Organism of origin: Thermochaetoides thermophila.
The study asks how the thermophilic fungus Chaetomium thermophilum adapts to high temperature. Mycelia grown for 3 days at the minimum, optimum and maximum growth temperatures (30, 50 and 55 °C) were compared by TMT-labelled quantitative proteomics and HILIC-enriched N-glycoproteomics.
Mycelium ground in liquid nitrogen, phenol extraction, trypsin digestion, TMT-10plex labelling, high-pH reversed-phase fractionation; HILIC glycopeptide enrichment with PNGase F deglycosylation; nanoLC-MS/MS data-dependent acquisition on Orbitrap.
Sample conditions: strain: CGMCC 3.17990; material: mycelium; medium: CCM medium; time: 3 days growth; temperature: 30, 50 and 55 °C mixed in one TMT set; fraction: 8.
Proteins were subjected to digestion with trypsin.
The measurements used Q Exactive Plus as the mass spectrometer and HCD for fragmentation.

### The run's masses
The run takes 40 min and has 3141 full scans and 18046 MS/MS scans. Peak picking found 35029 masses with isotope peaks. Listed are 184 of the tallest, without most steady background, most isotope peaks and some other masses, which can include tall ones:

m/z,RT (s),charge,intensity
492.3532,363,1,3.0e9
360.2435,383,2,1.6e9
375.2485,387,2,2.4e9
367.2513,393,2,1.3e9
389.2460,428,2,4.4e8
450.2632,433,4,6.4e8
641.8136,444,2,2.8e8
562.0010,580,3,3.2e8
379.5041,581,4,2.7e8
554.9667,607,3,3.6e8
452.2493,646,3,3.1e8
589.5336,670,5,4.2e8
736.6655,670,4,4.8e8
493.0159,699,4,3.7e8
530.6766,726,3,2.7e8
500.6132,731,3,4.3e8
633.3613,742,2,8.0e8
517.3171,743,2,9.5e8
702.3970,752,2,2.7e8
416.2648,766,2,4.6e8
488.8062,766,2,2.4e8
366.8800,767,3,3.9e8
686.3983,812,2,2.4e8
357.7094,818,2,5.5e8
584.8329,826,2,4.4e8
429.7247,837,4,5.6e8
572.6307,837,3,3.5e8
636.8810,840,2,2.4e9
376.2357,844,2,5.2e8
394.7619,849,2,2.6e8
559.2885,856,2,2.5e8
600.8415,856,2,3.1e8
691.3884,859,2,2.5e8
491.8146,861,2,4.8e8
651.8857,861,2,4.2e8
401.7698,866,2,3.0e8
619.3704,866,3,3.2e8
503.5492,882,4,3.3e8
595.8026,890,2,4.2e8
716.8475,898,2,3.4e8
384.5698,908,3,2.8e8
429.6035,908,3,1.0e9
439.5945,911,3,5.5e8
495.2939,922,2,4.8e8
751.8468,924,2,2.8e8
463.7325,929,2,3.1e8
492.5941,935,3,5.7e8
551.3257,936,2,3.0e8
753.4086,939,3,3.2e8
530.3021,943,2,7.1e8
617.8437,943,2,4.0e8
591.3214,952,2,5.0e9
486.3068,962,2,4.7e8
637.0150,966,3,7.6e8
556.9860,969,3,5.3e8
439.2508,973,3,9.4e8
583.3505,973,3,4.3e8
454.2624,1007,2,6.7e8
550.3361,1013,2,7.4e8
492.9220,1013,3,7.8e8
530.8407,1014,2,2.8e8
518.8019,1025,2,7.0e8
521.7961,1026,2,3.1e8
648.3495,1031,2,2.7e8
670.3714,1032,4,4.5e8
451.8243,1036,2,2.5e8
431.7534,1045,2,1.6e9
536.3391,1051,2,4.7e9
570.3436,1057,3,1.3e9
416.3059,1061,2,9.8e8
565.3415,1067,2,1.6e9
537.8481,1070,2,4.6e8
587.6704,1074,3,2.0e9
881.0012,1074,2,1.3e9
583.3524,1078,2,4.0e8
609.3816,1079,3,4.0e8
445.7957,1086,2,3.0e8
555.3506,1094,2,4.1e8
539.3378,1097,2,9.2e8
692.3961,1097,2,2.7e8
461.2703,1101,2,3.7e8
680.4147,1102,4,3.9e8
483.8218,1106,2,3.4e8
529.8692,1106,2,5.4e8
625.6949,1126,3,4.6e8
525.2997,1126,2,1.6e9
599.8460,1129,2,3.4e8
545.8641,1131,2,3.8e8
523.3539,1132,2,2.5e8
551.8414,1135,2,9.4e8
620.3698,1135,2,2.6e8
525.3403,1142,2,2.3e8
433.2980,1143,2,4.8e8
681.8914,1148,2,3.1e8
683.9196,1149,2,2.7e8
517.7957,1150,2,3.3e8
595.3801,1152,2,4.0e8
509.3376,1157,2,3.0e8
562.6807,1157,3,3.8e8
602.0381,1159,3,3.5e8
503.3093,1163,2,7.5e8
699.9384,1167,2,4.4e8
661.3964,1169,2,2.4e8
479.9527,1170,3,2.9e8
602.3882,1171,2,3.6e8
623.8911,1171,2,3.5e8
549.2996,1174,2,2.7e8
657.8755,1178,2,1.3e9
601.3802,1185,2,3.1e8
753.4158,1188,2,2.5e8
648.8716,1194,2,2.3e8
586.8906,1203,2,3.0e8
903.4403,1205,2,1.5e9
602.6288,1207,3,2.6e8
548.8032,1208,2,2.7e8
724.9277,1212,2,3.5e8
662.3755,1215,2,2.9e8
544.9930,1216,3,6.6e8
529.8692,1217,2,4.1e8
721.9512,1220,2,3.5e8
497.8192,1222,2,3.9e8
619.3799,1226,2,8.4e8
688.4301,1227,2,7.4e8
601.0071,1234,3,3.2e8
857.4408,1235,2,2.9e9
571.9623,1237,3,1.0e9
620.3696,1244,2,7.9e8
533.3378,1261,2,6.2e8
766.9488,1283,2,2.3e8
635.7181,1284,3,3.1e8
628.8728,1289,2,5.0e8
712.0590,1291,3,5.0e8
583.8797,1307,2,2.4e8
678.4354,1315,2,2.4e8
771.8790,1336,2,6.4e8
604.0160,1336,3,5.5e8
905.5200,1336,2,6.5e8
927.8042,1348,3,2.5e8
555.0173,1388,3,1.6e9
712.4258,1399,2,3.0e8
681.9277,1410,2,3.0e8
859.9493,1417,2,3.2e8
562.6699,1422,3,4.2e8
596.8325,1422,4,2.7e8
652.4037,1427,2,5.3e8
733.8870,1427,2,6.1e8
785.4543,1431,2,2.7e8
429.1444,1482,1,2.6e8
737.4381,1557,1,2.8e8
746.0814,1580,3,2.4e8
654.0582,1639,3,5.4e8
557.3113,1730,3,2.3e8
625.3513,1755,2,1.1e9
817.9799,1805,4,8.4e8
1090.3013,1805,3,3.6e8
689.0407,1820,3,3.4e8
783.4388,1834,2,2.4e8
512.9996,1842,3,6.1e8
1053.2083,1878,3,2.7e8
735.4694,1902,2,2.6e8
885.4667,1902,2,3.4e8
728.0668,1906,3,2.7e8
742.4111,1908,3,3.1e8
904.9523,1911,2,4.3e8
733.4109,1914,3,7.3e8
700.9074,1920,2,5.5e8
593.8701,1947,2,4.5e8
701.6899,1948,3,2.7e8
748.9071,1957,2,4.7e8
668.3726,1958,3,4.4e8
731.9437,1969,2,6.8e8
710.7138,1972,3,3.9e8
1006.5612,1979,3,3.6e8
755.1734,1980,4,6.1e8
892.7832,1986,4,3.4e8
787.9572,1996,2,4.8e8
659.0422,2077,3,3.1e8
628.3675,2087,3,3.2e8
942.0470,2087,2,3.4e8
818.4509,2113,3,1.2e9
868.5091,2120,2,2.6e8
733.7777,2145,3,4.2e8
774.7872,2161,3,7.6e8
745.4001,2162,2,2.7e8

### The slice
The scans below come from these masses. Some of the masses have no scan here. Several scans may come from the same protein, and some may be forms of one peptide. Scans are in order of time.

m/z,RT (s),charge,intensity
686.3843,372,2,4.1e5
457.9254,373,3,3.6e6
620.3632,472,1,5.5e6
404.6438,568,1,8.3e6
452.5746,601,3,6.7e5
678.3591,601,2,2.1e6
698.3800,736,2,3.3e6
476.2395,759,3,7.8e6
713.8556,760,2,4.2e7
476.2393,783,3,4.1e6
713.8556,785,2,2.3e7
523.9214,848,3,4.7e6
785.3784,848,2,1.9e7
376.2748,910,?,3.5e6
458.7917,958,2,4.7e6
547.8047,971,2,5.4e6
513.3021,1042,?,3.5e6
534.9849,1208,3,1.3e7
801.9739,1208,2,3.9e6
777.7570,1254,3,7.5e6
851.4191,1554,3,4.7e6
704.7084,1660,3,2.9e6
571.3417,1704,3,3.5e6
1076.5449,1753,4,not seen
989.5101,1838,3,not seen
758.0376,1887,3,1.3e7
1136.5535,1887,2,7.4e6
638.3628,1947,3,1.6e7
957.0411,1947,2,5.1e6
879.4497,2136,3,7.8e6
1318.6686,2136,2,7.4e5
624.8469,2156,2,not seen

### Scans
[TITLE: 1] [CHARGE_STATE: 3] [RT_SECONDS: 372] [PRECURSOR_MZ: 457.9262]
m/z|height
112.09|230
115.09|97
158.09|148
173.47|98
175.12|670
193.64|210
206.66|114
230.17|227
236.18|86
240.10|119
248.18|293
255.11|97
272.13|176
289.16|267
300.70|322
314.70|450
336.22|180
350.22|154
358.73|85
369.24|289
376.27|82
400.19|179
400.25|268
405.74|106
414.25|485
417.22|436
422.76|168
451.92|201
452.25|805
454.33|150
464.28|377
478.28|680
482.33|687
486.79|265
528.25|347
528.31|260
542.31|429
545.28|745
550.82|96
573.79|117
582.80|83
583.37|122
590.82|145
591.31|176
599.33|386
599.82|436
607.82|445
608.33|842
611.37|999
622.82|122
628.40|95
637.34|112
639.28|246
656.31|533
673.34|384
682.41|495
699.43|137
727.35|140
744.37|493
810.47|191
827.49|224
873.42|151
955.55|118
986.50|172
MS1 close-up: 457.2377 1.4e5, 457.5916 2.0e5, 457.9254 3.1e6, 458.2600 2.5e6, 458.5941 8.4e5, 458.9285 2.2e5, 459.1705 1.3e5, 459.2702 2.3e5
Candidate: (tmt)-RLEAQQQNR 99%
From: Putative pre-mRNA splicing factor (CTHT_0071250, G0SFL3, Chaetomium thermophilum)
Peak labels: {"175.12": "y1", "289.16": "y2", "417.22": "y3", "545.28": "y4", "673.34": "y5", "744.37": "y6", "873.42": "y7", "986.50": "y8", "193.64": "b1++", "628.40": "b3", "314.70": "b3++", "699.43": "b4", "350.22": "b4++", "827.49": "b5", "414.25": "b5++", "955.55": "b6", "478.28": "b6++", "542.31": "b7++", "599.33": "b8++", "158.09": "y1-NH3", "272.13": "y2-NH3", "400.19": "y3-NH3", "528.25": "y4-NH3", "656.31": "y5-NH3", "727.35": "y6-NH3", "482.33": "b2-NH3", "611.37": "b3-NH3", "682.41": "b4-NH3", "810.47": "b5-NH3", "405.74": "b5-NH3++", "590.82": "b8-NH3++", "451.92": "p-H2O+++", "452.25": "p-NH3+++", "112.09": "R-NH3 immonium", "230.17": "tag ion"}

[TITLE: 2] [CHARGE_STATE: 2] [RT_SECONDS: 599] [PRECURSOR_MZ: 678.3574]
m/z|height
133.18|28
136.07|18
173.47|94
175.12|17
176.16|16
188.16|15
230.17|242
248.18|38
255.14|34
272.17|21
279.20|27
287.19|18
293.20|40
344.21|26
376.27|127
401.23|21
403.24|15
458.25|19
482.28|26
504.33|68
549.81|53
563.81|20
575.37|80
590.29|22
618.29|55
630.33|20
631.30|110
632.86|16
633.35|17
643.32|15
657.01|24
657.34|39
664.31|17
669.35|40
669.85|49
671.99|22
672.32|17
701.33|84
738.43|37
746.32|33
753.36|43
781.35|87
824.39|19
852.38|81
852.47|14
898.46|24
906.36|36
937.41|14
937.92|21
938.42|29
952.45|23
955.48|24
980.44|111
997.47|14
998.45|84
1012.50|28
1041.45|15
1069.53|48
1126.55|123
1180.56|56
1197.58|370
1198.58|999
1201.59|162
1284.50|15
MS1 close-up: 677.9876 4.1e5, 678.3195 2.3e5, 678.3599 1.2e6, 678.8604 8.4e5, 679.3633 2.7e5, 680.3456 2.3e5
Candidate: (tmt)-GGGGC(cam)YAQK(tmt) 99%
From: lytic cellulose monooxygenase (C4-dehydrogenating) (CTHT_0022130, G0S408, Chaetomium thermophilum)
Peak labels: {"376.27": "y1", "504.33": "y2", "575.37": "y3", "738.43": "y4", "898.46": "y5", "955.48": "y6", "1012.50": "y7", "1069.53": "y8", "287.19": "b1", "344.21": "b2", "401.23": "b3", "458.25": "b4", "618.29": "b5", "781.35": "b6", "852.38": "b7", "980.44": "b8", "590.29": "a5", "753.36": "a6", "824.39": "a7", "952.45": "a8", "669.35": "p-H2O++", "669.85": "p-NH3++", "136.07": "Y immonium", "230.17": "tag ion"}

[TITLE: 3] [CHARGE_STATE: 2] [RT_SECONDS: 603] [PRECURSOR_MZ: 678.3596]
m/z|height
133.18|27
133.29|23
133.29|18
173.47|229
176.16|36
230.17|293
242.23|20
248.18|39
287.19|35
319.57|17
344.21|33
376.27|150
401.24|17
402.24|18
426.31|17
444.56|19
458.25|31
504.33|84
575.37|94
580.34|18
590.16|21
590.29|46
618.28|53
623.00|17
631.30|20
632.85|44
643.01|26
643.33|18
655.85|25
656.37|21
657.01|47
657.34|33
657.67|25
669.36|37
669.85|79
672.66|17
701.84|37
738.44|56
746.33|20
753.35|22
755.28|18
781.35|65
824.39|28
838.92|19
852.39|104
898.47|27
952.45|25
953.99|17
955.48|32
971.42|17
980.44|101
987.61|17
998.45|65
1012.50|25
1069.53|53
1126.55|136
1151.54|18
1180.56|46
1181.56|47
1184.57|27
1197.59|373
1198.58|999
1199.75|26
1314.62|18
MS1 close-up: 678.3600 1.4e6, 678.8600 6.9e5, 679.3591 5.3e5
The same precursor as scan 2 and at about the same time. The peaks in common include scan 2's y1, y2, y3, y4, y5, y6, y7 and y8.
Candidate: (tmt)-GGGGC(cam)YAQK(tmt) 99%
From: lytic cellulose monooxygenase (C4-dehydrogenating) (CTHT_0022130, G0S408, Chaetomium thermophilum)
Peak labels: {"376.27": "y1", "504.33": "y2", "575.37": "y3", "738.44": "y4", "898.47": "y5", "955.48": "y6", "1012.50": "y7", "1069.53": "y8", "287.19": "b1", "344.21": "b2", "401.24": "b3", "458.25": "b4", "618.28": "b5", "781.35": "b6", "852.39": "b7", "980.44": "b8", "590.29": "a5", "753.35": "a6", "824.39": "a7", "952.45": "a8", "669.36": "p-H2O++", "669.85": "p-NH3++", "230.17": "tag ion"}

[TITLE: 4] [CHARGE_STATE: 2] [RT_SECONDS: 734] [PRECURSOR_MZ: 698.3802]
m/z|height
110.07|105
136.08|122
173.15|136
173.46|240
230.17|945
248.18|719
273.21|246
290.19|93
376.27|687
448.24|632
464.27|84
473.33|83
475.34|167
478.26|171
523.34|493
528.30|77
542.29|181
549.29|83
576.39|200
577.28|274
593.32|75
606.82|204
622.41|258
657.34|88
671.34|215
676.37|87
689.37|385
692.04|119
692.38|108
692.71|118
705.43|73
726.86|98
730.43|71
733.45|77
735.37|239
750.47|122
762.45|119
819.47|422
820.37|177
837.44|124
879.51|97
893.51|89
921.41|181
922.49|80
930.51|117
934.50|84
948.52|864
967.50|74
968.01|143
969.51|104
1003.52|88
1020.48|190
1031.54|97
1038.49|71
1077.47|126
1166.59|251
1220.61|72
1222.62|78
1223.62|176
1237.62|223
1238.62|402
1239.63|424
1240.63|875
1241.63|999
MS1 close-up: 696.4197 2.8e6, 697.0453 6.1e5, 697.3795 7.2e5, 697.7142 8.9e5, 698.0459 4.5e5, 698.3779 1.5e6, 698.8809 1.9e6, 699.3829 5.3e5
Candidate: (tmt)-W(diox)EGGETVK(tmt) 90%
From: Alpha-1,4 glucan phosphorylase (CTHT_0039120, G0S3W5, Chaetomium thermophilum)
Peak labels: {"376.27": "y1", "475.34": "y2", "576.39": "y3", "705.43": "y4", "762.45": "y5", "819.47": "y6", "948.52": "y7", "448.24": "b1", "577.28": "b2", "820.37": "b5", "921.41": "b6", "1020.48": "b7", "930.51": "y7-H2O", "549.29": "a2", "689.37": "p-H2O++", "230.17": "tag ion"}

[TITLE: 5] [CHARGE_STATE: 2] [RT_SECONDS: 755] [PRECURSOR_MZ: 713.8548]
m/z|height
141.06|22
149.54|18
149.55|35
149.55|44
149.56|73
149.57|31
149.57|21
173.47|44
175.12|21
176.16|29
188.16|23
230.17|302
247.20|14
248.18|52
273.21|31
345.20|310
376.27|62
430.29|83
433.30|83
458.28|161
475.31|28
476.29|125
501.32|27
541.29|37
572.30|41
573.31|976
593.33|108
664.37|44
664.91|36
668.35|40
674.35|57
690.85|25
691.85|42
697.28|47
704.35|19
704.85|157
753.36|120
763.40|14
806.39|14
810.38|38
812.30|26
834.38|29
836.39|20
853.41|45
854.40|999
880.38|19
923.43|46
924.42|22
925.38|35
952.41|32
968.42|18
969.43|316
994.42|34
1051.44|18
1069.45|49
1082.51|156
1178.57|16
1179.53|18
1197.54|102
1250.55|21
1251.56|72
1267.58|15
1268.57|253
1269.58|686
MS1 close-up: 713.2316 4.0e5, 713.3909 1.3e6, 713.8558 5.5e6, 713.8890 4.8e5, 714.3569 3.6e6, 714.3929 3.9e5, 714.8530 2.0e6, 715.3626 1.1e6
Candidate: (tmt)-DLN(deam)TC(cam)C(cam)GK(tmt) 99%
From: lytic cellulose monooxygenase (C4-dehydrogenating) (CTHT_0022130, G0S408, Chaetomium thermophilum)
Peak labels: {"376.27": "y1", "433.30": "y2", "593.33": "y3", "753.36": "y4", "854.40": "y5", "969.43": "y6", "1082.51": "y7", "345.20": "b1", "458.28": "b2", "573.31": "b3", "674.35": "b4", "834.38": "b5", "994.42": "b6", "1051.44": "b7", "836.39": "y5-H2O", "952.41": "y6-NH3", "430.29": "a2", "806.39": "a5", "704.85": "p-H2O++", "230.17": "tag ion"}

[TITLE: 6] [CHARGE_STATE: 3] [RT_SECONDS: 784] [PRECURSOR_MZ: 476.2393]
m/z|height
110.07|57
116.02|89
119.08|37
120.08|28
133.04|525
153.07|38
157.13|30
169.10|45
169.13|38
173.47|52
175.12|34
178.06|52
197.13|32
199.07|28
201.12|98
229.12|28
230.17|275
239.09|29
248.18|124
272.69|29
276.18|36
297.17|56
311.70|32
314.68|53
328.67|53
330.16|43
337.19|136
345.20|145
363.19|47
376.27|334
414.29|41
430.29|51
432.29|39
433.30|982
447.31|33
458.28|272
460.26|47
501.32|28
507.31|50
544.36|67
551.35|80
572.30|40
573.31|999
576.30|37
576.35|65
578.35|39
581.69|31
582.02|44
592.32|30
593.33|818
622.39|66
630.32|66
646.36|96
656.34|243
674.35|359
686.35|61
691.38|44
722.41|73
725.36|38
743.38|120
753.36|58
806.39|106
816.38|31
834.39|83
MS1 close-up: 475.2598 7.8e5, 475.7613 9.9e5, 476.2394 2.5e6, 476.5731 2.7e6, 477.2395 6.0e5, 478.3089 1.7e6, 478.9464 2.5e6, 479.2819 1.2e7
The same neutral mass as scan 5, at another charge and at about the same time. Shared peaks include scan 5's b2, b3, b4, b5, y1, y2, y3 and y4.
Candidate: (tmt)-DLN(deam)TC(cam)C(cam)GK(tmt) 99%
From: lytic cellulose monooxygenase (C4-dehydrogenating) (CTHT_0022130, G0S408, Chaetomium thermophilum)
Peak labels: {"376.27": "y1", "433.30": "y2", "593.33": "y3", "297.17": "y3++", "753.36": "y4", "345.20": "b1", "458.28": "b2", "573.31": "b3", "674.35": "b4", "834.39": "b5", "576.30": "y3-NH3", "656.34": "b4-H2O", "816.38": "b5-H2O", "430.29": "a2", "646.36": "a4", "806.39": "a5", "201.12": "int(LN(deam)-CO)", "229.12": "int(LN(deam))", "330.16": "int(LN(deam)T)", "133.04": "C(cam) immonium", "230.17": "tag ion"}

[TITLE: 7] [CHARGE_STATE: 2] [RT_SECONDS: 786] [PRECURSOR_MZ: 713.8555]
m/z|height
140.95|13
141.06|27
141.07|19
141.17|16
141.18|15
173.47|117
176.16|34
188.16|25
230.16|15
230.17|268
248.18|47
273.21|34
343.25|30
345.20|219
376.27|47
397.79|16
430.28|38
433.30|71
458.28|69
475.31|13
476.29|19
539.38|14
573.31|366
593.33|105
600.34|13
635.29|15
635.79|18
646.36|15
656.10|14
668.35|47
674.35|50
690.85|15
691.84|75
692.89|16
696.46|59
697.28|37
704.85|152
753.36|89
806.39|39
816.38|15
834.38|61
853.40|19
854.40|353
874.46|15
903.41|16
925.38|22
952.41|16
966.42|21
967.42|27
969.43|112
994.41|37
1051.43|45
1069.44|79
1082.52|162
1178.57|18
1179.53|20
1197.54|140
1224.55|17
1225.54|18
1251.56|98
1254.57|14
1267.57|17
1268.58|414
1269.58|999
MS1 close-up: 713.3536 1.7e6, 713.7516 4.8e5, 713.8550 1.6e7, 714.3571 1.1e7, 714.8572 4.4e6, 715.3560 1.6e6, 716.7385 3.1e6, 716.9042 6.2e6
The same neutral mass as scan 6, in a different charge state and at about the same time. Recurring here: scan 6's b2, b3, b4, b5, y1, y2, y3 and y4.
Candidate: (tmt)-DLN(deam)TC(cam)C(cam)GK(tmt) 99%
From: lytic cellulose monooxygenase (C4-dehydrogenating) (CTHT_0022130, G0S408, Chaetomium thermophilum)
Peak labels: {"376.27": "y1", "433.30": "y2", "593.33": "y3", "753.36": "y4", "854.40": "y5", "969.43": "y6", "1082.52": "y7", "345.20": "b1", "458.28": "b2", "573.31": "b3", "674.35": "b4", "834.38": "b5", "994.41": "b6", "1051.43": "b7", "952.41": "y6-NH3", "816.38": "b5-H2O", "430.28": "a2", "646.36": "a4", "806.39": "a5", "966.42": "a6", "704.85": "p-H2O++", "230.17": "tag ion"}

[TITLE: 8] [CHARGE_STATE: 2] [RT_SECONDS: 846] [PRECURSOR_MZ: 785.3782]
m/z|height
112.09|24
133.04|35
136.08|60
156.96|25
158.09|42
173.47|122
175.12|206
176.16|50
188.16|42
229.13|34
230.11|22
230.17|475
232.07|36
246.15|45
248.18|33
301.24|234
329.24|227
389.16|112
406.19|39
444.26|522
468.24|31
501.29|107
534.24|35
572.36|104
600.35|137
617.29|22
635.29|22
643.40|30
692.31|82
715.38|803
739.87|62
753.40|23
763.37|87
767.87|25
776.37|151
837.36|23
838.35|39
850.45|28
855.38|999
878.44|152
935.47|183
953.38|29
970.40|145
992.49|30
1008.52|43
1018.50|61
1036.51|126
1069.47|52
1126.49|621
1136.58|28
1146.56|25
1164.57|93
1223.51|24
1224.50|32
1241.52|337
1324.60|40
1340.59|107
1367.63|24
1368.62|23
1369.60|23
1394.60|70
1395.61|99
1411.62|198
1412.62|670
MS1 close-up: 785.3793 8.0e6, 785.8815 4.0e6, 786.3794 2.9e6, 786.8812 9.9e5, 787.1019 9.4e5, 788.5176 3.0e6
Candidate: (tmt)-VDGVDYGTQC(cam)AR 99%
From: lytic cellulose monooxygenase (C4-dehydrogenating) (CTHT_0022130, G0S408, Chaetomium thermophilum)
Peak labels: {"175.12": "y1", "246.15": "y2", "406.19": "y3", "534.24": "y4", "635.29": "y5", "692.31": "y6", "855.38": "y7", "970.40": "y8", "1069.47": "y9", "1126.49": "y10", "1241.52": "y11", "329.24": "b1", "444.26": "b2", "501.29": "b3", "600.35": "b4", "715.38": "b5", "878.44": "b6", "935.47": "b7", "1036.51": "b8", "1164.57": "b9", "1324.60": "b10", "158.09": "y1-NH3", "229.13": "y2-NH3", "389.16": "y3-NH3", "837.36": "y7-H2O", "838.35": "y7-NH3", "953.38": "y8-NH3", "1223.51": "y11-H2O", "1224.50": "y11-NH3", "1018.50": "b8-H2O", "1146.56": "b9-H2O", "301.24": "a1", "572.36": "a4", "850.45": "a6", "1008.52": "a8", "1136.58": "a9", "776.37": "p-H2O++", "230.11": "int(TQ)", "232.07": "int(C(cam)A)", "112.09": "R-NH3 immonium", "133.04": "C(cam) immonium", "136.08": "Y immonium", "230.17": "tag ion"}

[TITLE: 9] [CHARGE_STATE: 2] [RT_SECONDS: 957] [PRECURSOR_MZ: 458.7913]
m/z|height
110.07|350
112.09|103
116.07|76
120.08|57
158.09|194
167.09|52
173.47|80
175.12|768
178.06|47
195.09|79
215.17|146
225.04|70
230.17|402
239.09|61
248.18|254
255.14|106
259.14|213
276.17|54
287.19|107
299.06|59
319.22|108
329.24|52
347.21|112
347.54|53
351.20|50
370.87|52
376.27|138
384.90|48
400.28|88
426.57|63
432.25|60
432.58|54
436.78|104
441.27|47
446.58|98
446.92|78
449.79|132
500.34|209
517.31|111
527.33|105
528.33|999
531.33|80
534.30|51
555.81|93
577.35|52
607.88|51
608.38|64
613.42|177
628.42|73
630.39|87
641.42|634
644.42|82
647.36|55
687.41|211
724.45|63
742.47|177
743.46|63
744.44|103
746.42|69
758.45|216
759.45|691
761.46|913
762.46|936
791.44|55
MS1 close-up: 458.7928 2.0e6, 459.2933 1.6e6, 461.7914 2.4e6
Candidate: (tmt)-GLGALTR 40%
From: GTPase activator-like protein (CTHT_0061860, G0SFF5, Chaetomium thermophilum), if the peptide is right
Peak labels: {"175.12": "y1", "276.17": "y2", "517.31": "y5", "630.39": "y6", "287.19": "b1", "400.28": "b2", "528.33": "b4", "641.42": "b5", "742.47": "b6", "158.09": "y1-NH3", "259.14": "y2-NH3", "724.45": "b6-H2O", "500.34": "a4", "613.42": "a5", "449.79": "p-H2O++", "112.09": "R-NH3 immonium", "230.17": "tag ion"}

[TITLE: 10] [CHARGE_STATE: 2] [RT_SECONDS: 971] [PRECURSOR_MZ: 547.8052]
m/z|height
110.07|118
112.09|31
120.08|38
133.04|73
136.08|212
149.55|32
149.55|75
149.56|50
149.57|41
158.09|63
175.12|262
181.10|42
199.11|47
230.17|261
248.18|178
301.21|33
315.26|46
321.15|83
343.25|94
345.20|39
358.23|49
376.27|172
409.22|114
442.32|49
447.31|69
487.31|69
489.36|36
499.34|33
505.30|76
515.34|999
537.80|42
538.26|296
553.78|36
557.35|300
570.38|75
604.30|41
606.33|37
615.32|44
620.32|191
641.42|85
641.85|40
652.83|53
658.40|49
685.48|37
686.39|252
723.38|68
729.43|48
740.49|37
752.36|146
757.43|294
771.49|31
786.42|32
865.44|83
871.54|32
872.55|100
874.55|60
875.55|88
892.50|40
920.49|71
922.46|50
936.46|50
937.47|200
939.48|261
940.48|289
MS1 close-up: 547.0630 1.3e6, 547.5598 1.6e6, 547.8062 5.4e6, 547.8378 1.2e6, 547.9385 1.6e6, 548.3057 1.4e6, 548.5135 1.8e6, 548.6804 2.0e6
Candidate: (tmt)-LVDEAYR 99%
From: Alpha-1,4 glucan phosphorylase (CTHT_0039120, G0S3W5, Chaetomium thermophilum)
Peak labels: {"175.12": "y1", "409.22": "y3", "538.26": "y4", "752.36": "y6", "343.25": "b1", "442.32": "b2", "557.35": "b3", "686.39": "b4", "757.43": "b5", "920.49": "b6", "158.09": "y1-NH3", "321.15": "y2-NH3", "315.26": "a1", "658.40": "a4", "729.43": "a5", "892.50": "a6", "112.09": "R-NH3 immonium", "136.08": "Y immonium", "230.17": "tag ion"}

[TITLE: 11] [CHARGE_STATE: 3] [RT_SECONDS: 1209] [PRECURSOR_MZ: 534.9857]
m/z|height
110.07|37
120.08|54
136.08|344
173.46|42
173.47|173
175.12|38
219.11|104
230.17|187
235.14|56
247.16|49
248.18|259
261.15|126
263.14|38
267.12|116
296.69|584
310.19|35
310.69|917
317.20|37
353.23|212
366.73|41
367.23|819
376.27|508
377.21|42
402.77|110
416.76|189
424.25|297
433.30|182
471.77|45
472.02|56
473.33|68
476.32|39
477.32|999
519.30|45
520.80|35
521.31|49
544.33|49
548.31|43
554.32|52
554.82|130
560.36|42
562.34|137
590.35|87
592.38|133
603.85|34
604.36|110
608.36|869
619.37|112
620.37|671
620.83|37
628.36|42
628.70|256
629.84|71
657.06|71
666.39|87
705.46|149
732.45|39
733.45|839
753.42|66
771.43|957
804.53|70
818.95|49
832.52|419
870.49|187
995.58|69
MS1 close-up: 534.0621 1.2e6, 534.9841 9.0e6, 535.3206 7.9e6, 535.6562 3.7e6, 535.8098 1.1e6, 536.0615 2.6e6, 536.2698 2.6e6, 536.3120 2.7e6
Candidate: (tmt)-HGPVLVYMTK(tmt) 99%
From: lytic cellulose monooxygenase (C4-dehydrogenating) (CTHT_0022130, G0S408, Chaetomium thermophilum)
Peak labels: {"376.27": "y1", "477.32": "y2", "608.36": "y3", "771.43": "y4", "870.49": "y5", "590.35": "y8++", "367.23": "b1", "424.25": "b2", "521.31": "b3", "261.15": "b3++", "620.37": "b4", "310.69": "b4++", "733.45": "b5", "832.52": "b6", "416.76": "b6++", "995.58": "b7", "753.42": "y4-H2O", "377.21": "y4-H2O++", "592.38": "a4", "705.46": "a5", "804.53": "a6", "235.14": "int(VY-CO)", "263.14": "int(VY)", "110.07": "H immonium", "136.08": "Y immonium", "230.17": "tag ion"}

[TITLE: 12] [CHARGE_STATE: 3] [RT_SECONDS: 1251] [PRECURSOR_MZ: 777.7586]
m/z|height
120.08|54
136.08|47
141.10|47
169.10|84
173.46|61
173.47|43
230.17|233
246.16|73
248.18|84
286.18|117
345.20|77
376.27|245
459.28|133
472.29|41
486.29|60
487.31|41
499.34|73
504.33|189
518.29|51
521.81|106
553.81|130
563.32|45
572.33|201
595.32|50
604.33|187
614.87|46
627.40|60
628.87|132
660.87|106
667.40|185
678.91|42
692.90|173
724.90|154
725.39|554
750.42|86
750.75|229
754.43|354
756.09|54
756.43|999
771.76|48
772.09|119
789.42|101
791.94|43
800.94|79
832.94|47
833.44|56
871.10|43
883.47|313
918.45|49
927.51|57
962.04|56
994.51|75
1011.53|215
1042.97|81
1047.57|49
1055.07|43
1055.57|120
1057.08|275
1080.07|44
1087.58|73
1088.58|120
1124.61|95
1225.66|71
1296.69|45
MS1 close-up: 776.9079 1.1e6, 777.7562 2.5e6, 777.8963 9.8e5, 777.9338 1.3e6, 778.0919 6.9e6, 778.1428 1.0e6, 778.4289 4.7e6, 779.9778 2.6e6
Candidate: (tmt)-DK(tmt)M(ox)WATLQESYQK(tmt) 99%
From: Putative thiamin pyrophosphate binding protein (CTHT_0021400, G0S3I7, Chaetomium thermophilum)
Peak labels: {"376.27": "y1", "504.33": "y2", "667.40": "y3", "754.43": "y4", "883.47": "y5", "1011.53": "y6", "1124.61": "y7", "1225.66": "y8", "1296.69": "y9", "345.20": "b1", "518.29": "b4++", "553.81": "b5++", "604.33": "b6++", "660.87": "b7++", "724.90": "b8++", "789.42": "b9++", "832.94": "b10++", "487.31": "y2-NH3", "994.51": "y6-NH3", "595.32": "b6-H2O++", "756.43": "p-CH4SO+++", "771.76": "p-H2O+++", "772.09": "p-NH3+++", "286.18": "int(ATL)", "136.08": "Y immonium", "230.17": "tag ion", "833.44": "b10++ M+1"}

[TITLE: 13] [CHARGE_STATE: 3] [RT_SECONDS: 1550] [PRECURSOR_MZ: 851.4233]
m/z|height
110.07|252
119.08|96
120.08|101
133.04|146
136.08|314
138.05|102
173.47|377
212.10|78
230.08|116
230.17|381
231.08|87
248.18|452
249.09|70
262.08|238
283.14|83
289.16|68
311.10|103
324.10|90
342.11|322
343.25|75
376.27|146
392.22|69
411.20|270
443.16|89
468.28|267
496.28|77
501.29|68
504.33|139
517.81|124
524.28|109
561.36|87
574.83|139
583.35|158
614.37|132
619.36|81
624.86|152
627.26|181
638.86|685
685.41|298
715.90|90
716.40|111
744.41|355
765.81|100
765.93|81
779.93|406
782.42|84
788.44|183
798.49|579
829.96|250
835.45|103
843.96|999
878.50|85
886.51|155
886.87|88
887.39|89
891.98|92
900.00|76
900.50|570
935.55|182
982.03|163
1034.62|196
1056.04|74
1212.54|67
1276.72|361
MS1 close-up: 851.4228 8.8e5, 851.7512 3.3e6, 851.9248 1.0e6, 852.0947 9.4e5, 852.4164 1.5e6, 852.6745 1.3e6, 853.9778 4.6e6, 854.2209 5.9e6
Candidate: (tmt)-AEAIALHVGGQPGGAQLYM(ox)TC(cam)Y 99%
From: lytic cellulose monooxygenase (C4-dehydrogenating) (CTHT_0022130, G0S408, Chaetomium thermophilum)
Peak labels: {"342.11": "y2", "443.16": "y3", "501.29": "b3", "614.37": "b4", "685.41": "b5", "798.49": "b6", "935.55": "b7", "468.28": "b7++", "1034.62": "b8", "517.81": "b8++", "574.83": "b10++", "1276.72": "b11", "638.86": "b11++", "715.90": "b13++", "744.41": "b14++", "779.93": "b15++", "843.96": "b16++", "900.50": "b17++", "982.03": "b18++", "324.10": "y2-H2O", "1212.54": "y11-CH4SO", "835.45": "b16-NH3++", "891.98": "b17-NH3++", "212.10": "int(PGG)", "231.08": "int(M(ox)T-H2O)", "249.09": "int(M(ox)T)", "262.08": "int(TC(cam))", "283.14": "int(GQP)", "311.10": "int(YM(ox))", "411.20": "int(PGGAQ)", "524.28": "int(PGGAQL)", "110.07": "H immonium", "133.04": "C(cam) immonium", "136.08": "Y immonium", "230.17": "tag ion", "716.40": "b13++ M+1"}

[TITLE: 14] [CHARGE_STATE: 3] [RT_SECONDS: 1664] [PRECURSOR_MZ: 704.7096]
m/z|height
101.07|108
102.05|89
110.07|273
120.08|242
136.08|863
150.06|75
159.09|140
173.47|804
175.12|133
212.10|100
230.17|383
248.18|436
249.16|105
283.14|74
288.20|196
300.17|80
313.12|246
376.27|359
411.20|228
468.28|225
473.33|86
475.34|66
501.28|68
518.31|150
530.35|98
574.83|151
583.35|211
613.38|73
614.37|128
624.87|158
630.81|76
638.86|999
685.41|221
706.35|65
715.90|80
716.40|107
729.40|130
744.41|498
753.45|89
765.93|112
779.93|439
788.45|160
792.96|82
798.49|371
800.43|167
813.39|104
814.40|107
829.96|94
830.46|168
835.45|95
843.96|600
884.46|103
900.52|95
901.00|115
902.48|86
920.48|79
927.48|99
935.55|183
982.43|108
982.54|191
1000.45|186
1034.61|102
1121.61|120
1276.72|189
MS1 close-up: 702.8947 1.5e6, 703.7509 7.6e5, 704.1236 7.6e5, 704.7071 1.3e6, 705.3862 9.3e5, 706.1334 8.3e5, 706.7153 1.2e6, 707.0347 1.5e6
Relative to scan 13, the neutral mass is about 440.14 Da lighter. The peaks in common include that scan's b8, b10++, b11, b11++, b13++, b14++, b15++ and b16++.
Candidate: (tmt)-AEAIALHVGGQPGGAQLYM 99%
From: lytic cellulose monooxygenase (C4-dehydrogenating) (CTHT_0022130, G0S408, Chaetomium thermophilum)
Peak labels: {"150.06": "y1", "313.12": "y2", "501.28": "b3", "614.37": "b4", "685.41": "b5", "798.49": "b6", "935.55": "b7", "468.28": "b7++", "1034.61": "b8", "574.83": "b10++", "1276.72": "b11", "638.86": "b11++", "715.90": "b13++", "744.41": "b14++", "779.93": "b15++", "843.96": "b16++", "835.45": "b16-NH3++", "212.10": "int(PGG)", "283.14": "int(GQP)", "411.20": "int(PGGAQ)", "101.07": "Q immonium", "102.05": "E immonium", "110.07": "H immonium", "136.08": "Y immonium", "230.17": "tag ion", "716.40": "b13++ M+1"}

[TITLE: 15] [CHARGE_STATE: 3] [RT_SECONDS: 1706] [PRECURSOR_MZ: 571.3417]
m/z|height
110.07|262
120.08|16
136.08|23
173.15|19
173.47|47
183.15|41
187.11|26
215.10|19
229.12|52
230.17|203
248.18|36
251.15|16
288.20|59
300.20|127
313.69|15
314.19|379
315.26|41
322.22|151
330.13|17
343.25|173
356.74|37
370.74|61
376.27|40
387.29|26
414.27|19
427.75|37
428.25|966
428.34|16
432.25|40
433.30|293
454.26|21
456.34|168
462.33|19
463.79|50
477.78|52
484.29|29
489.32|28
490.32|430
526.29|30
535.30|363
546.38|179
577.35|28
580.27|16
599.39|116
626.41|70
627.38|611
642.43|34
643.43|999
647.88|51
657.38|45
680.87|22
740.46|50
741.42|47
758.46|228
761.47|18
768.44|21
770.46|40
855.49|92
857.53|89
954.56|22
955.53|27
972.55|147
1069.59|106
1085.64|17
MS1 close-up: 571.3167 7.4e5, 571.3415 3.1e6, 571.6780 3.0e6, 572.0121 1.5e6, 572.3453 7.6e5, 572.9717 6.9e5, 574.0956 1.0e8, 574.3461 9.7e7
Candidate: no confident match

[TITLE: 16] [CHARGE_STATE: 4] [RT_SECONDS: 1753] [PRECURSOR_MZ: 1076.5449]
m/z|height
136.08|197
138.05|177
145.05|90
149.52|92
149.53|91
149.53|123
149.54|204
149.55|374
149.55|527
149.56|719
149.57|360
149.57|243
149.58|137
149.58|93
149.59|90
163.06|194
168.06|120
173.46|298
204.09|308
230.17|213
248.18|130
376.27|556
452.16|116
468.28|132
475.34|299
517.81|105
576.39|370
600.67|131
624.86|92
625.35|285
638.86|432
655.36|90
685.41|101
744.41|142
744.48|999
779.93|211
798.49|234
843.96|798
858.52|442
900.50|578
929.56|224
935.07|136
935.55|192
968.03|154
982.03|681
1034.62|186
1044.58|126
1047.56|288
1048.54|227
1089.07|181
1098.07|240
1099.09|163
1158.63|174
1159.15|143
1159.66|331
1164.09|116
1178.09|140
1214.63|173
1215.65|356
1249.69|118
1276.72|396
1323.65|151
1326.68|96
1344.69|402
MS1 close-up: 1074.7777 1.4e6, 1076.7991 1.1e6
Against scan 14, the neutral mass is about 2191.04 Da heavier. Shared peaks include scan 14's b7, b7++, b8, b11, b11++, b14++, b15++ and b16++.
Candidate: (tmt)-AEAIALHVGGQPGGAQLYMTC(cam)YQLTVEGGGN(deam)ANPATVK(tmt) 95%
From: lytic cellulose monooxygenase (C4-dehydrogenating) (CTHT_0022130, G0S408, Chaetomium thermophilum)
Peak labels: {"376.27": "y1", "475.34": "y2", "576.39": "y3", "744.48": "y5", "858.52": "y6", "929.56": "y7", "1044.58": "y8", "1158.63": "y10", "1215.65": "y11", "1344.69": "y12", "685.41": "b5", "798.49": "b6", "935.55": "b7", "468.28": "b7++", "1034.62": "b8", "517.81": "b8++", "1276.72": "b11", "638.86": "b11++", "744.41": "b14++", "779.93": "b15++", "843.96": "b16++", "900.50": "b17++", "982.03": "b18++", "1047.56": "b19++", "1098.07": "b20++", "1178.09": "b21++", "1323.65": "b23++", "1326.68": "y12-H2O", "1089.07": "b20-H2O++", "452.16": "int(C(cam)YQ)", "136.08": "Y immonium", "230.17": "tag ion"}

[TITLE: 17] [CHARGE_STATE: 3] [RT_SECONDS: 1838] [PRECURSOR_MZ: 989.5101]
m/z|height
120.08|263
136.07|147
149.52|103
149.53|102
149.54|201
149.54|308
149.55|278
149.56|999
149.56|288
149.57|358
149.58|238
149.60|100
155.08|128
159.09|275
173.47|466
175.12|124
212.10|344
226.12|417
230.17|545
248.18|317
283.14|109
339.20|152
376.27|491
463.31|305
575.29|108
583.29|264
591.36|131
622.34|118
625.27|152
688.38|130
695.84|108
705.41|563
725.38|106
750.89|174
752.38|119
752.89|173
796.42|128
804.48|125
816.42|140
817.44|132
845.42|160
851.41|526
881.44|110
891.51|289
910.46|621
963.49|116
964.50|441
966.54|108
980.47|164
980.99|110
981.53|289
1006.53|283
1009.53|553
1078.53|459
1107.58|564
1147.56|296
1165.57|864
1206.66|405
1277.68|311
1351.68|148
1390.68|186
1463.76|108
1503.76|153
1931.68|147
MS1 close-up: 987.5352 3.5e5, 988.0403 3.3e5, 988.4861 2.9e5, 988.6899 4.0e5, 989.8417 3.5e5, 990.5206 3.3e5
Candidate: (tmt)-SSFANDINSPQLWAVTDSVNQSK(tmt) 99%
From: GmrSD restriction endonucleases C-terminal domain-containing protein (CTHT_0072740, G0SFZ9, Chaetomium thermophilum)
Peak labels: {"376.27": "y1", "463.31": "y2", "591.36": "y3", "705.41": "y4", "804.48": "y5", "891.51": "y6", "1006.53": "y7", "1107.58": "y8", "1206.66": "y9", "1277.68": "y10", "1463.76": "y11", "622.34": "b4", "851.41": "b6", "964.50": "b7", "1078.53": "b8", "1165.57": "b9", "1390.68": "b11", "1503.76": "b12", "688.38": "y4-NH3", "1147.56": "b9-H2O", "226.12": "int(PQ)", "339.20": "int(PQL)", "120.08": "F immonium", "159.09": "W immonium", "230.17": "tag ion"}

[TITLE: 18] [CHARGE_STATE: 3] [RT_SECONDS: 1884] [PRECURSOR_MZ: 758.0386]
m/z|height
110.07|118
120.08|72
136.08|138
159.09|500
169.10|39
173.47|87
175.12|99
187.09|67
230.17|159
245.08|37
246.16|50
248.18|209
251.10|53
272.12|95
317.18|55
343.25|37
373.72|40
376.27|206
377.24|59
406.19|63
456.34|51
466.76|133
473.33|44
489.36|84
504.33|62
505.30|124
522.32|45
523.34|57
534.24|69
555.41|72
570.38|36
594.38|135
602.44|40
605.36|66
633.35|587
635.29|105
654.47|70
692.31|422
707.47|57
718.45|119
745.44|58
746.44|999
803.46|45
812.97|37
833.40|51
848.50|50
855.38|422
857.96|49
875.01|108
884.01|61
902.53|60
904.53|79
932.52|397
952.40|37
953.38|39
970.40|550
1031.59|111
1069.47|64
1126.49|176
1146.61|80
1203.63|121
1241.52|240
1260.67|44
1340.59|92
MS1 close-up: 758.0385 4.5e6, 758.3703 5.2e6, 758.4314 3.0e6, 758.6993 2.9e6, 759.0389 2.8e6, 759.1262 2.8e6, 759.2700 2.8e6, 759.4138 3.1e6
Against scan 8, the neutral mass is about 702.35 Da heavier. The peaks in common include scan 8's y4, y5, y6, y7, y8, y9, y10 and y11. Moved by the same mass: scan 8's b1 to 1031.59 (b6 here), b2 to 1146.61 (b7 here), b3 to 1203.63 (b8 here).
Candidate: (tmt)-FQQLWVDGVDYGTQC(cam)AR 99%
From: lytic cellulose monooxygenase (C4-dehydrogenating) (CTHT_0022130, G0S408, Chaetomium thermophilum)
Peak labels: {"175.12": "y1", "246.16": "y2", "406.19": "y3", "534.24": "y4", "635.29": "y5", "692.31": "y6", "855.38": "y7", "970.40": "y8", "1069.47": "y9", "1126.49": "y10", "1241.52": "y11", "1340.59": "y12", "377.24": "b1", "505.30": "b2", "633.35": "b3", "746.44": "b4", "932.52": "b5", "1031.59": "b6", "1146.61": "b7", "1203.63": "b8", "952.40": "y8-H2O", "953.38": "y8-NH3", "605.36": "a3", "718.45": "a4", "904.53": "a5", "272.12": "int(VDG)", "120.08": "F immonium", "136.08": "Y immonium", "159.09": "W immonium", "230.17": "tag ion"}

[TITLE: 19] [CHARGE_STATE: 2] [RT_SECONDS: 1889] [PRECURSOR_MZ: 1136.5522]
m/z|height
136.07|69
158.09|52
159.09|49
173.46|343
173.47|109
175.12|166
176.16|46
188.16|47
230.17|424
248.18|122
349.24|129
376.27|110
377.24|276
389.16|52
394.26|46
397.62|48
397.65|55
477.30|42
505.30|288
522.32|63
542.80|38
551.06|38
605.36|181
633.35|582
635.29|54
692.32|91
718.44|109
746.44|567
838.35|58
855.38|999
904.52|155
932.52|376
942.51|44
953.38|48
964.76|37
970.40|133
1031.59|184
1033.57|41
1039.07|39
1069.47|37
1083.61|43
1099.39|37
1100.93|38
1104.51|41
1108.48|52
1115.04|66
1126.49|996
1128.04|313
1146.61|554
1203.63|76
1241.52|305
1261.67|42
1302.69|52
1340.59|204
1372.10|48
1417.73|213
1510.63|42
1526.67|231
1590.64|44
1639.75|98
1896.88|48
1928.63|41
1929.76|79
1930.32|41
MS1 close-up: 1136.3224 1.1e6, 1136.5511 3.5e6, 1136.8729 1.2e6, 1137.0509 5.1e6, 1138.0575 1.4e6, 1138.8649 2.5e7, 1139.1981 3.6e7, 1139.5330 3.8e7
The same neutral mass as scan 18, at another charge and at about the same time. Recurring here: scan 18's y5, y6, y7, y8, y9, y10, y11 and y12.
Candidate: (tmt)-FQQLWVDGVDYGTQC(cam)AR 99%
From: lytic cellulose monooxygenase (C4-dehydrogenating) (CTHT_0022130, G0S408, Chaetomium thermophilum)
Peak labels: {"175.12": "y1", "635.29": "y5", "692.32": "y6", "855.38": "y7", "970.40": "y8", "1069.47": "y9", "1126.49": "y10", "1241.52": "y11", "1340.59": "y12", "1526.67": "y13", "1639.75": "y14", "377.24": "b1", "505.30": "b2", "633.35": "b3", "746.44": "b4", "932.52": "b5", "1031.59": "b6", "1146.61": "b7", "1203.63": "b8", "1417.73": "b10", "158.09": "y1-NH3", "389.16": "y3-NH3", "838.35": "y7-NH3", "953.38": "y8-NH3", "1108.48": "y10-H2O", "349.24": "a1", "477.30": "a2", "605.36": "a3", "718.44": "a4", "904.52": "a5", "1128.04": "p-NH3++", "136.07": "Y immonium", "159.09": "W immonium", "230.17": "tag ion"}

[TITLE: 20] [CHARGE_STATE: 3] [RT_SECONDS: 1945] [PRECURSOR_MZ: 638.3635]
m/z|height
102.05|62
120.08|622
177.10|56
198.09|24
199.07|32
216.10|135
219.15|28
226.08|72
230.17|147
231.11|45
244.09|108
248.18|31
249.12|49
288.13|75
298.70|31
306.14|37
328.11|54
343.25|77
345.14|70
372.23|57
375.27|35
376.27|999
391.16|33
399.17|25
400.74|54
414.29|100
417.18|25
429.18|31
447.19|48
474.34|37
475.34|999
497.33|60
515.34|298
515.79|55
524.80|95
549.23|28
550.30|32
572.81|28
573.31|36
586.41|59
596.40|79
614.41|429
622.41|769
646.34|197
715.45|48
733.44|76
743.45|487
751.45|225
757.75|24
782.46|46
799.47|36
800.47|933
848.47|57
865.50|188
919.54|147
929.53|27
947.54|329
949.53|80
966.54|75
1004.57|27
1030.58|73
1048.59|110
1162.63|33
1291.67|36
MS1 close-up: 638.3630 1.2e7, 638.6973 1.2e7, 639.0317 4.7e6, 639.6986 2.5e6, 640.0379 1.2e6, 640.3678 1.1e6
Candidate: (tmt)-LATVEGFTNEFVK(tmt) 99%
From: Protein farnesyltransferase/geranylgeranyltransferase type-1 subunit alpha (CTHT_0065490, G0SG91, Chaetomium thermophilum)
Peak labels: {"376.27": "y1", "475.34": "y2", "622.41": "y3", "751.45": "y4", "865.50": "y5", "966.54": "y6", "343.25": "b1", "414.29": "b2", "515.34": "b3", "614.41": "b4", "743.45": "b5", "800.47": "b6", "947.54": "b7", "1048.59": "b8", "1162.63": "b9", "1291.67": "b10", "733.44": "y4-H2O", "848.47": "y5-NH3", "949.53": "y6-NH3", "497.33": "b3-H2O", "596.40": "b4-H2O", "782.46": "b6-H2O", "929.53": "b7-H2O", "1030.58": "b8-H2O", "586.41": "a4", "715.45": "a5", "919.54": "a7", "198.09": "int(TN-H2O)", "216.10": "int(TN)", "226.08": "int(NE-H2O)", "231.11": "int(FT-H2O)", "244.09": "int(NE)", "249.12": "int(FT)", "288.13": "int(GFT-H2O)", "306.14": "int(GFT)", "345.14": "int(TNE)", "391.16": "int(NEF)", "102.05": "E immonium", "120.08": "F immonium", "230.17": "tag ion"}

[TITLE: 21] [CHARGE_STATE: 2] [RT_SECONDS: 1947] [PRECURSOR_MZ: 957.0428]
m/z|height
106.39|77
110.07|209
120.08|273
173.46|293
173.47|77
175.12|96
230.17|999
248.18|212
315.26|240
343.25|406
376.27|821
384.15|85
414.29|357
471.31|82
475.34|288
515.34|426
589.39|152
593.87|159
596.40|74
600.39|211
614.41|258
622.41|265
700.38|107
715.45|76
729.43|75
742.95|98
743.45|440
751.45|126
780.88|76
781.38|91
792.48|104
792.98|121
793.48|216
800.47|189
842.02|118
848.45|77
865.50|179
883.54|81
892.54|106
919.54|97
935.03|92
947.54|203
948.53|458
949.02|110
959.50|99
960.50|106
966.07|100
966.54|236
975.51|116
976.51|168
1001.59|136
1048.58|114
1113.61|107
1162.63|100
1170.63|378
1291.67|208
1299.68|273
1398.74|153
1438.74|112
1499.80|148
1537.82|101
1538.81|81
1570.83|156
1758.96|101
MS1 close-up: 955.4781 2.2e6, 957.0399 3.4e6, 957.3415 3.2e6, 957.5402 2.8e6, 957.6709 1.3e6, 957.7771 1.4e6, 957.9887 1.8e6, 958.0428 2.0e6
Same neutral mass as scan 20, in a different charge state and at about the same time. The peaks in common include that scan's b9, b10, y1, y2, y3, y4, y5 and y6.
Candidate: (tmt)-LATVEGFTNEFVK(tmt) 99%
From: Protein farnesyltransferase/geranylgeranyltransferase type-1 subunit alpha (CTHT_0065490, G0SG91, Chaetomium thermophilum)
Peak labels: {"376.27": "y1", "475.34": "y2", "622.41": "y3", "751.45": "y4", "865.50": "y5", "966.54": "y6", "1113.61": "y7", "1170.63": "y8", "1299.68": "y9", "1398.74": "y10", "1499.80": "y11", "1570.83": "y12", "343.25": "b1", "414.29": "b2", "515.34": "b3", "614.41": "b4", "743.45": "b5", "800.47": "b6", "947.54": "b7", "1048.58": "b8", "1162.63": "b9", "1291.67": "b10", "1438.74": "b11", "596.40": "b4-H2O", "315.26": "a1", "715.45": "a5", "919.54": "a7", "948.53": "p-NH3++", "120.08": "F immonium", "230.17": "tag ion"}

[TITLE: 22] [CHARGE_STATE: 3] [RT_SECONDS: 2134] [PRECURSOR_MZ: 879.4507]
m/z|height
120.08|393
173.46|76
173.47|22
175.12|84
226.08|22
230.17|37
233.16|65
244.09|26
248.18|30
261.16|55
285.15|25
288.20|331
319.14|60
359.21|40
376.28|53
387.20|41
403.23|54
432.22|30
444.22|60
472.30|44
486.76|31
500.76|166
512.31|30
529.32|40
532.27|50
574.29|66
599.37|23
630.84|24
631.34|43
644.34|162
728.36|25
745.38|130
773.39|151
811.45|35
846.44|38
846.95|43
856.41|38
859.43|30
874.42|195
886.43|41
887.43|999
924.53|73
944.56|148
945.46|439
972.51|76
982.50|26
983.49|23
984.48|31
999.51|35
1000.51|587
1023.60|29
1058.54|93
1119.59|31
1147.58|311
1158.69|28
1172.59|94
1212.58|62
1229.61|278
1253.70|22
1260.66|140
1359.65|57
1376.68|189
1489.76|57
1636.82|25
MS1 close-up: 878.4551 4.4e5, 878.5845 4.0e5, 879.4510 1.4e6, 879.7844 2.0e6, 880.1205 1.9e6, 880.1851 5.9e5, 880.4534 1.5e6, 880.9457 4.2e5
Candidate: (tmt)-EIGDENIFLFGNLAENVEDLR 99%
From: Alpha-1,4 glucan phosphorylase (CTHT_0039120, G0S3W5, Chaetomium thermophilum)
Peak labels: {"175.12": "y1", "288.20": "y2", "403.23": "y3", "532.27": "y4", "631.34": "y5", "745.38": "y6", "874.42": "y7", "945.46": "y8", "1058.54": "y9", "1172.59": "y10", "1229.61": "y11", "1376.68": "y12", "1489.76": "y13", "1636.82": "y14", "359.21": "b1", "472.30": "b2", "529.32": "b3", "644.34": "b4", "773.39": "b5", "887.43": "b6", "1000.51": "b7", "1147.58": "b8", "1260.66": "b9", "728.36": "y6-NH3", "856.41": "y7-H2O", "1212.58": "y11-NH3", "1359.65": "y12-NH3", "982.50": "b7-H2O", "983.49": "b7-NH3", "859.43": "a6", "972.51": "a7", "1119.59": "a8", "226.08": "int(EN-H2O)", "233.16": "int(IF-CO)", "244.09": "int(EN)", "261.16": "int(IF)", "285.15": "int(GNL)", "319.14": "int(FGN)", "432.22": "int(LFGN)", "120.08": "F immonium", "230.17": "tag ion"}

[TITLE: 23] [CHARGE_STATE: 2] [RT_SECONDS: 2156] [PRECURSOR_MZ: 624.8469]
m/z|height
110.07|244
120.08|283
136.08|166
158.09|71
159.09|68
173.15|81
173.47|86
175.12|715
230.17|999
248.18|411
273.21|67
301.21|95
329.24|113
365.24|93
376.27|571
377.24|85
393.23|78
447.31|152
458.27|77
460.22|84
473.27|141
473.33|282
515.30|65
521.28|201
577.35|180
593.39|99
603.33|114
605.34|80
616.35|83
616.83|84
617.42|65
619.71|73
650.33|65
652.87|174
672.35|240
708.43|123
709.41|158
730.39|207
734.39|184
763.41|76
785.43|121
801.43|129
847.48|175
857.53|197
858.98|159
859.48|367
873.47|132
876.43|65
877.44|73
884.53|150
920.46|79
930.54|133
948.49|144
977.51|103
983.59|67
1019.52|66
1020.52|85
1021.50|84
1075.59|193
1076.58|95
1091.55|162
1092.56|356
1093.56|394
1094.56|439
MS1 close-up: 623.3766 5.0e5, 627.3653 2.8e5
Candidate: (tmt)-AAAGGDLFAAR 98%
From: Putative thiamin pyrophosphate binding protein (CTHT_0021400, G0S3I7, Chaetomium thermophilum)
Peak labels: {"175.12": "y1", "577.35": "y5", "948.49": "y10", "301.21": "b1", "672.35": "b6", "785.43": "b7", "158.09": "y1-NH3", "273.21": "a1", "120.08": "F immonium", "230.17": "tag ion"}

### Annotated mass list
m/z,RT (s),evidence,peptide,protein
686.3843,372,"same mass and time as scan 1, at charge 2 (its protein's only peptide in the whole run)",(tmt)-RLEAQQQNR,Putative pre-mRNA splicing factor (G0SFL3) (rests on one peptide)
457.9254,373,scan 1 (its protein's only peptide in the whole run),(tmt)-RLEAQQQNR,Putative pre-mRNA splicing factor (G0SFL3) (rests on one peptide)
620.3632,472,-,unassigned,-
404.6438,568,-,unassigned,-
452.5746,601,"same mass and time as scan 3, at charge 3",(tmt)-GGGGC(cam)YAQK(tmt),lytic cellulose monooxygenase (C4-dehydrogenating) (G0S408)
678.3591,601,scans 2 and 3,(tmt)-GGGGC(cam)YAQK(tmt),lytic cellulose monooxygenase (C4-dehydrogenating) (G0S408)
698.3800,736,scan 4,(tmt)-W(diox)EGGETVK(tmt),"Alpha-1,4 glucan phosphorylase (G0S3W5)"
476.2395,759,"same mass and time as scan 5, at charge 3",(tmt)-DLN(deam)TC(cam)C(cam)GK(tmt),lytic cellulose monooxygenase (C4-dehydrogenating) (G0S408)
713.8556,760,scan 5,(tmt)-DLN(deam)TC(cam)C(cam)GK(tmt),lytic cellulose monooxygenase (C4-dehydrogenating) (G0S408)
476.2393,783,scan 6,(tmt)-DLN(deam)TC(cam)C(cam)GK(tmt),lytic cellulose monooxygenase (C4-dehydrogenating) (G0S408)
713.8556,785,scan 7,(tmt)-DLN(deam)TC(cam)C(cam)GK(tmt),lytic cellulose monooxygenase (C4-dehydrogenating) (G0S408)
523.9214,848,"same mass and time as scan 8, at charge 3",(tmt)-VDGVDYGTQC(cam)AR,lytic cellulose monooxygenase (C4-dehydrogenating) (G0S408)
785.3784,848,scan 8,(tmt)-VDGVDYGTQC(cam)AR,lytic cellulose monooxygenase (C4-dehydrogenating) (G0S408)
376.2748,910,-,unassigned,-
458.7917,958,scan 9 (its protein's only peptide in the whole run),(tmt)-GLGALTR (only a guess),"GTPase activator-like protein (G0SFF5), if the peptide is right (rests on one peptide)"
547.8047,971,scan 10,(tmt)-LVDEAYR,"Alpha-1,4 glucan phosphorylase (G0S3W5)"
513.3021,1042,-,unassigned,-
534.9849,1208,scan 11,(tmt)-HGPVLVYMTK(tmt),lytic cellulose monooxygenase (C4-dehydrogenating) (G0S408)
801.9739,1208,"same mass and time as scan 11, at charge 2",(tmt)-HGPVLVYMTK(tmt),lytic cellulose monooxygenase (C4-dehydrogenating) (G0S408)
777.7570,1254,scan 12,(tmt)-DK(tmt)M(ox)WATLQESYQK(tmt),Putative thiamin pyrophosphate binding protein (G0S3I7)
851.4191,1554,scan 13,(tmt)-AEAIALHVGGQPGGAQLYM(ox)TC(cam)Y,lytic cellulose monooxygenase (C4-dehydrogenating) (G0S408)
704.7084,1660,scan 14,(tmt)-AEAIALHVGGQPGGAQLYM,lytic cellulose monooxygenase (C4-dehydrogenating) (G0S408)
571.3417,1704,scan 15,unassigned,-
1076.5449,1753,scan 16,(tmt)-AEAIALHVGGQPGGAQLYMTC(cam)YQLTVEGGGN(deam)ANPATVK(tmt),lytic cellulose monooxygenase (C4-dehydrogenating) (G0S408)
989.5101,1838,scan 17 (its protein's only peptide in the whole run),(tmt)-SSFANDINSPQLWAVTDSVNQSK(tmt),GmrSD restriction endonucleases C-terminal domain-containing protein (G0SFZ9) (rests on one peptide)
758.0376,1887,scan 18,(tmt)-FQQLWVDGVDYGTQC(cam)AR,lytic cellulose monooxygenase (C4-dehydrogenating) (G0S408)
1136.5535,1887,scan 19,(tmt)-FQQLWVDGVDYGTQC(cam)AR,lytic cellulose monooxygenase (C4-dehydrogenating) (G0S408)
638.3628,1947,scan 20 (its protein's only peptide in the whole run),(tmt)-LATVEGFTNEFVK(tmt),Protein farnesyltransferase/geranylgeranyltransferase type-1 subunit alpha (G0SG91) (rests on one peptide)
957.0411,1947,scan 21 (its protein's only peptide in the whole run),(tmt)-LATVEGFTNEFVK(tmt),Protein farnesyltransferase/geranylgeranyltransferase type-1 subunit alpha (G0SG91) (rests on one peptide)
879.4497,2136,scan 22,(tmt)-EIGDENIFLFGNLAENVEDLR,"Alpha-1,4 glucan phosphorylase (G0S3W5)"
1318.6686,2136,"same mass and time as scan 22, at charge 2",(tmt)-EIGDENIFLFGNLAENVEDLR,"Alpha-1,4 glucan phosphorylase (G0S3W5)"
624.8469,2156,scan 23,(tmt)-AAAGGDLFAAR,Putative thiamin pyrophosphate binding protein (G0S3I7)

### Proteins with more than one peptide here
- Scans 2, 3, 5, 6, 7, 8, 11, 13, 14, 16, 18 and 19: 8 peptides of lytic cellulose monooxygenase (C4-dehydrogenating) (CTHT_0022130, G0S408, Chaetomium thermophilum). These scans cover residues 23-39, 99-108, 147-154, 172-209 and 281-289 of its 322 residues.
- Scans 4, 10 and 22: 3 peptides of Alpha-1,4 glucan phosphorylase (CTHT_0039120, G0S3W5, Chaetomium thermophilum). These scans cover residues 270-277, 755-775 and 837-843 of its 885 residues.
- Scans 12 and 23: 2 peptides of Putative thiamin pyrophosphate binding protein (CTHT_0021400, G0S3I7, Chaetomium thermophilum). These scans cover residues 469-481 and 655-665 of its 699 residues.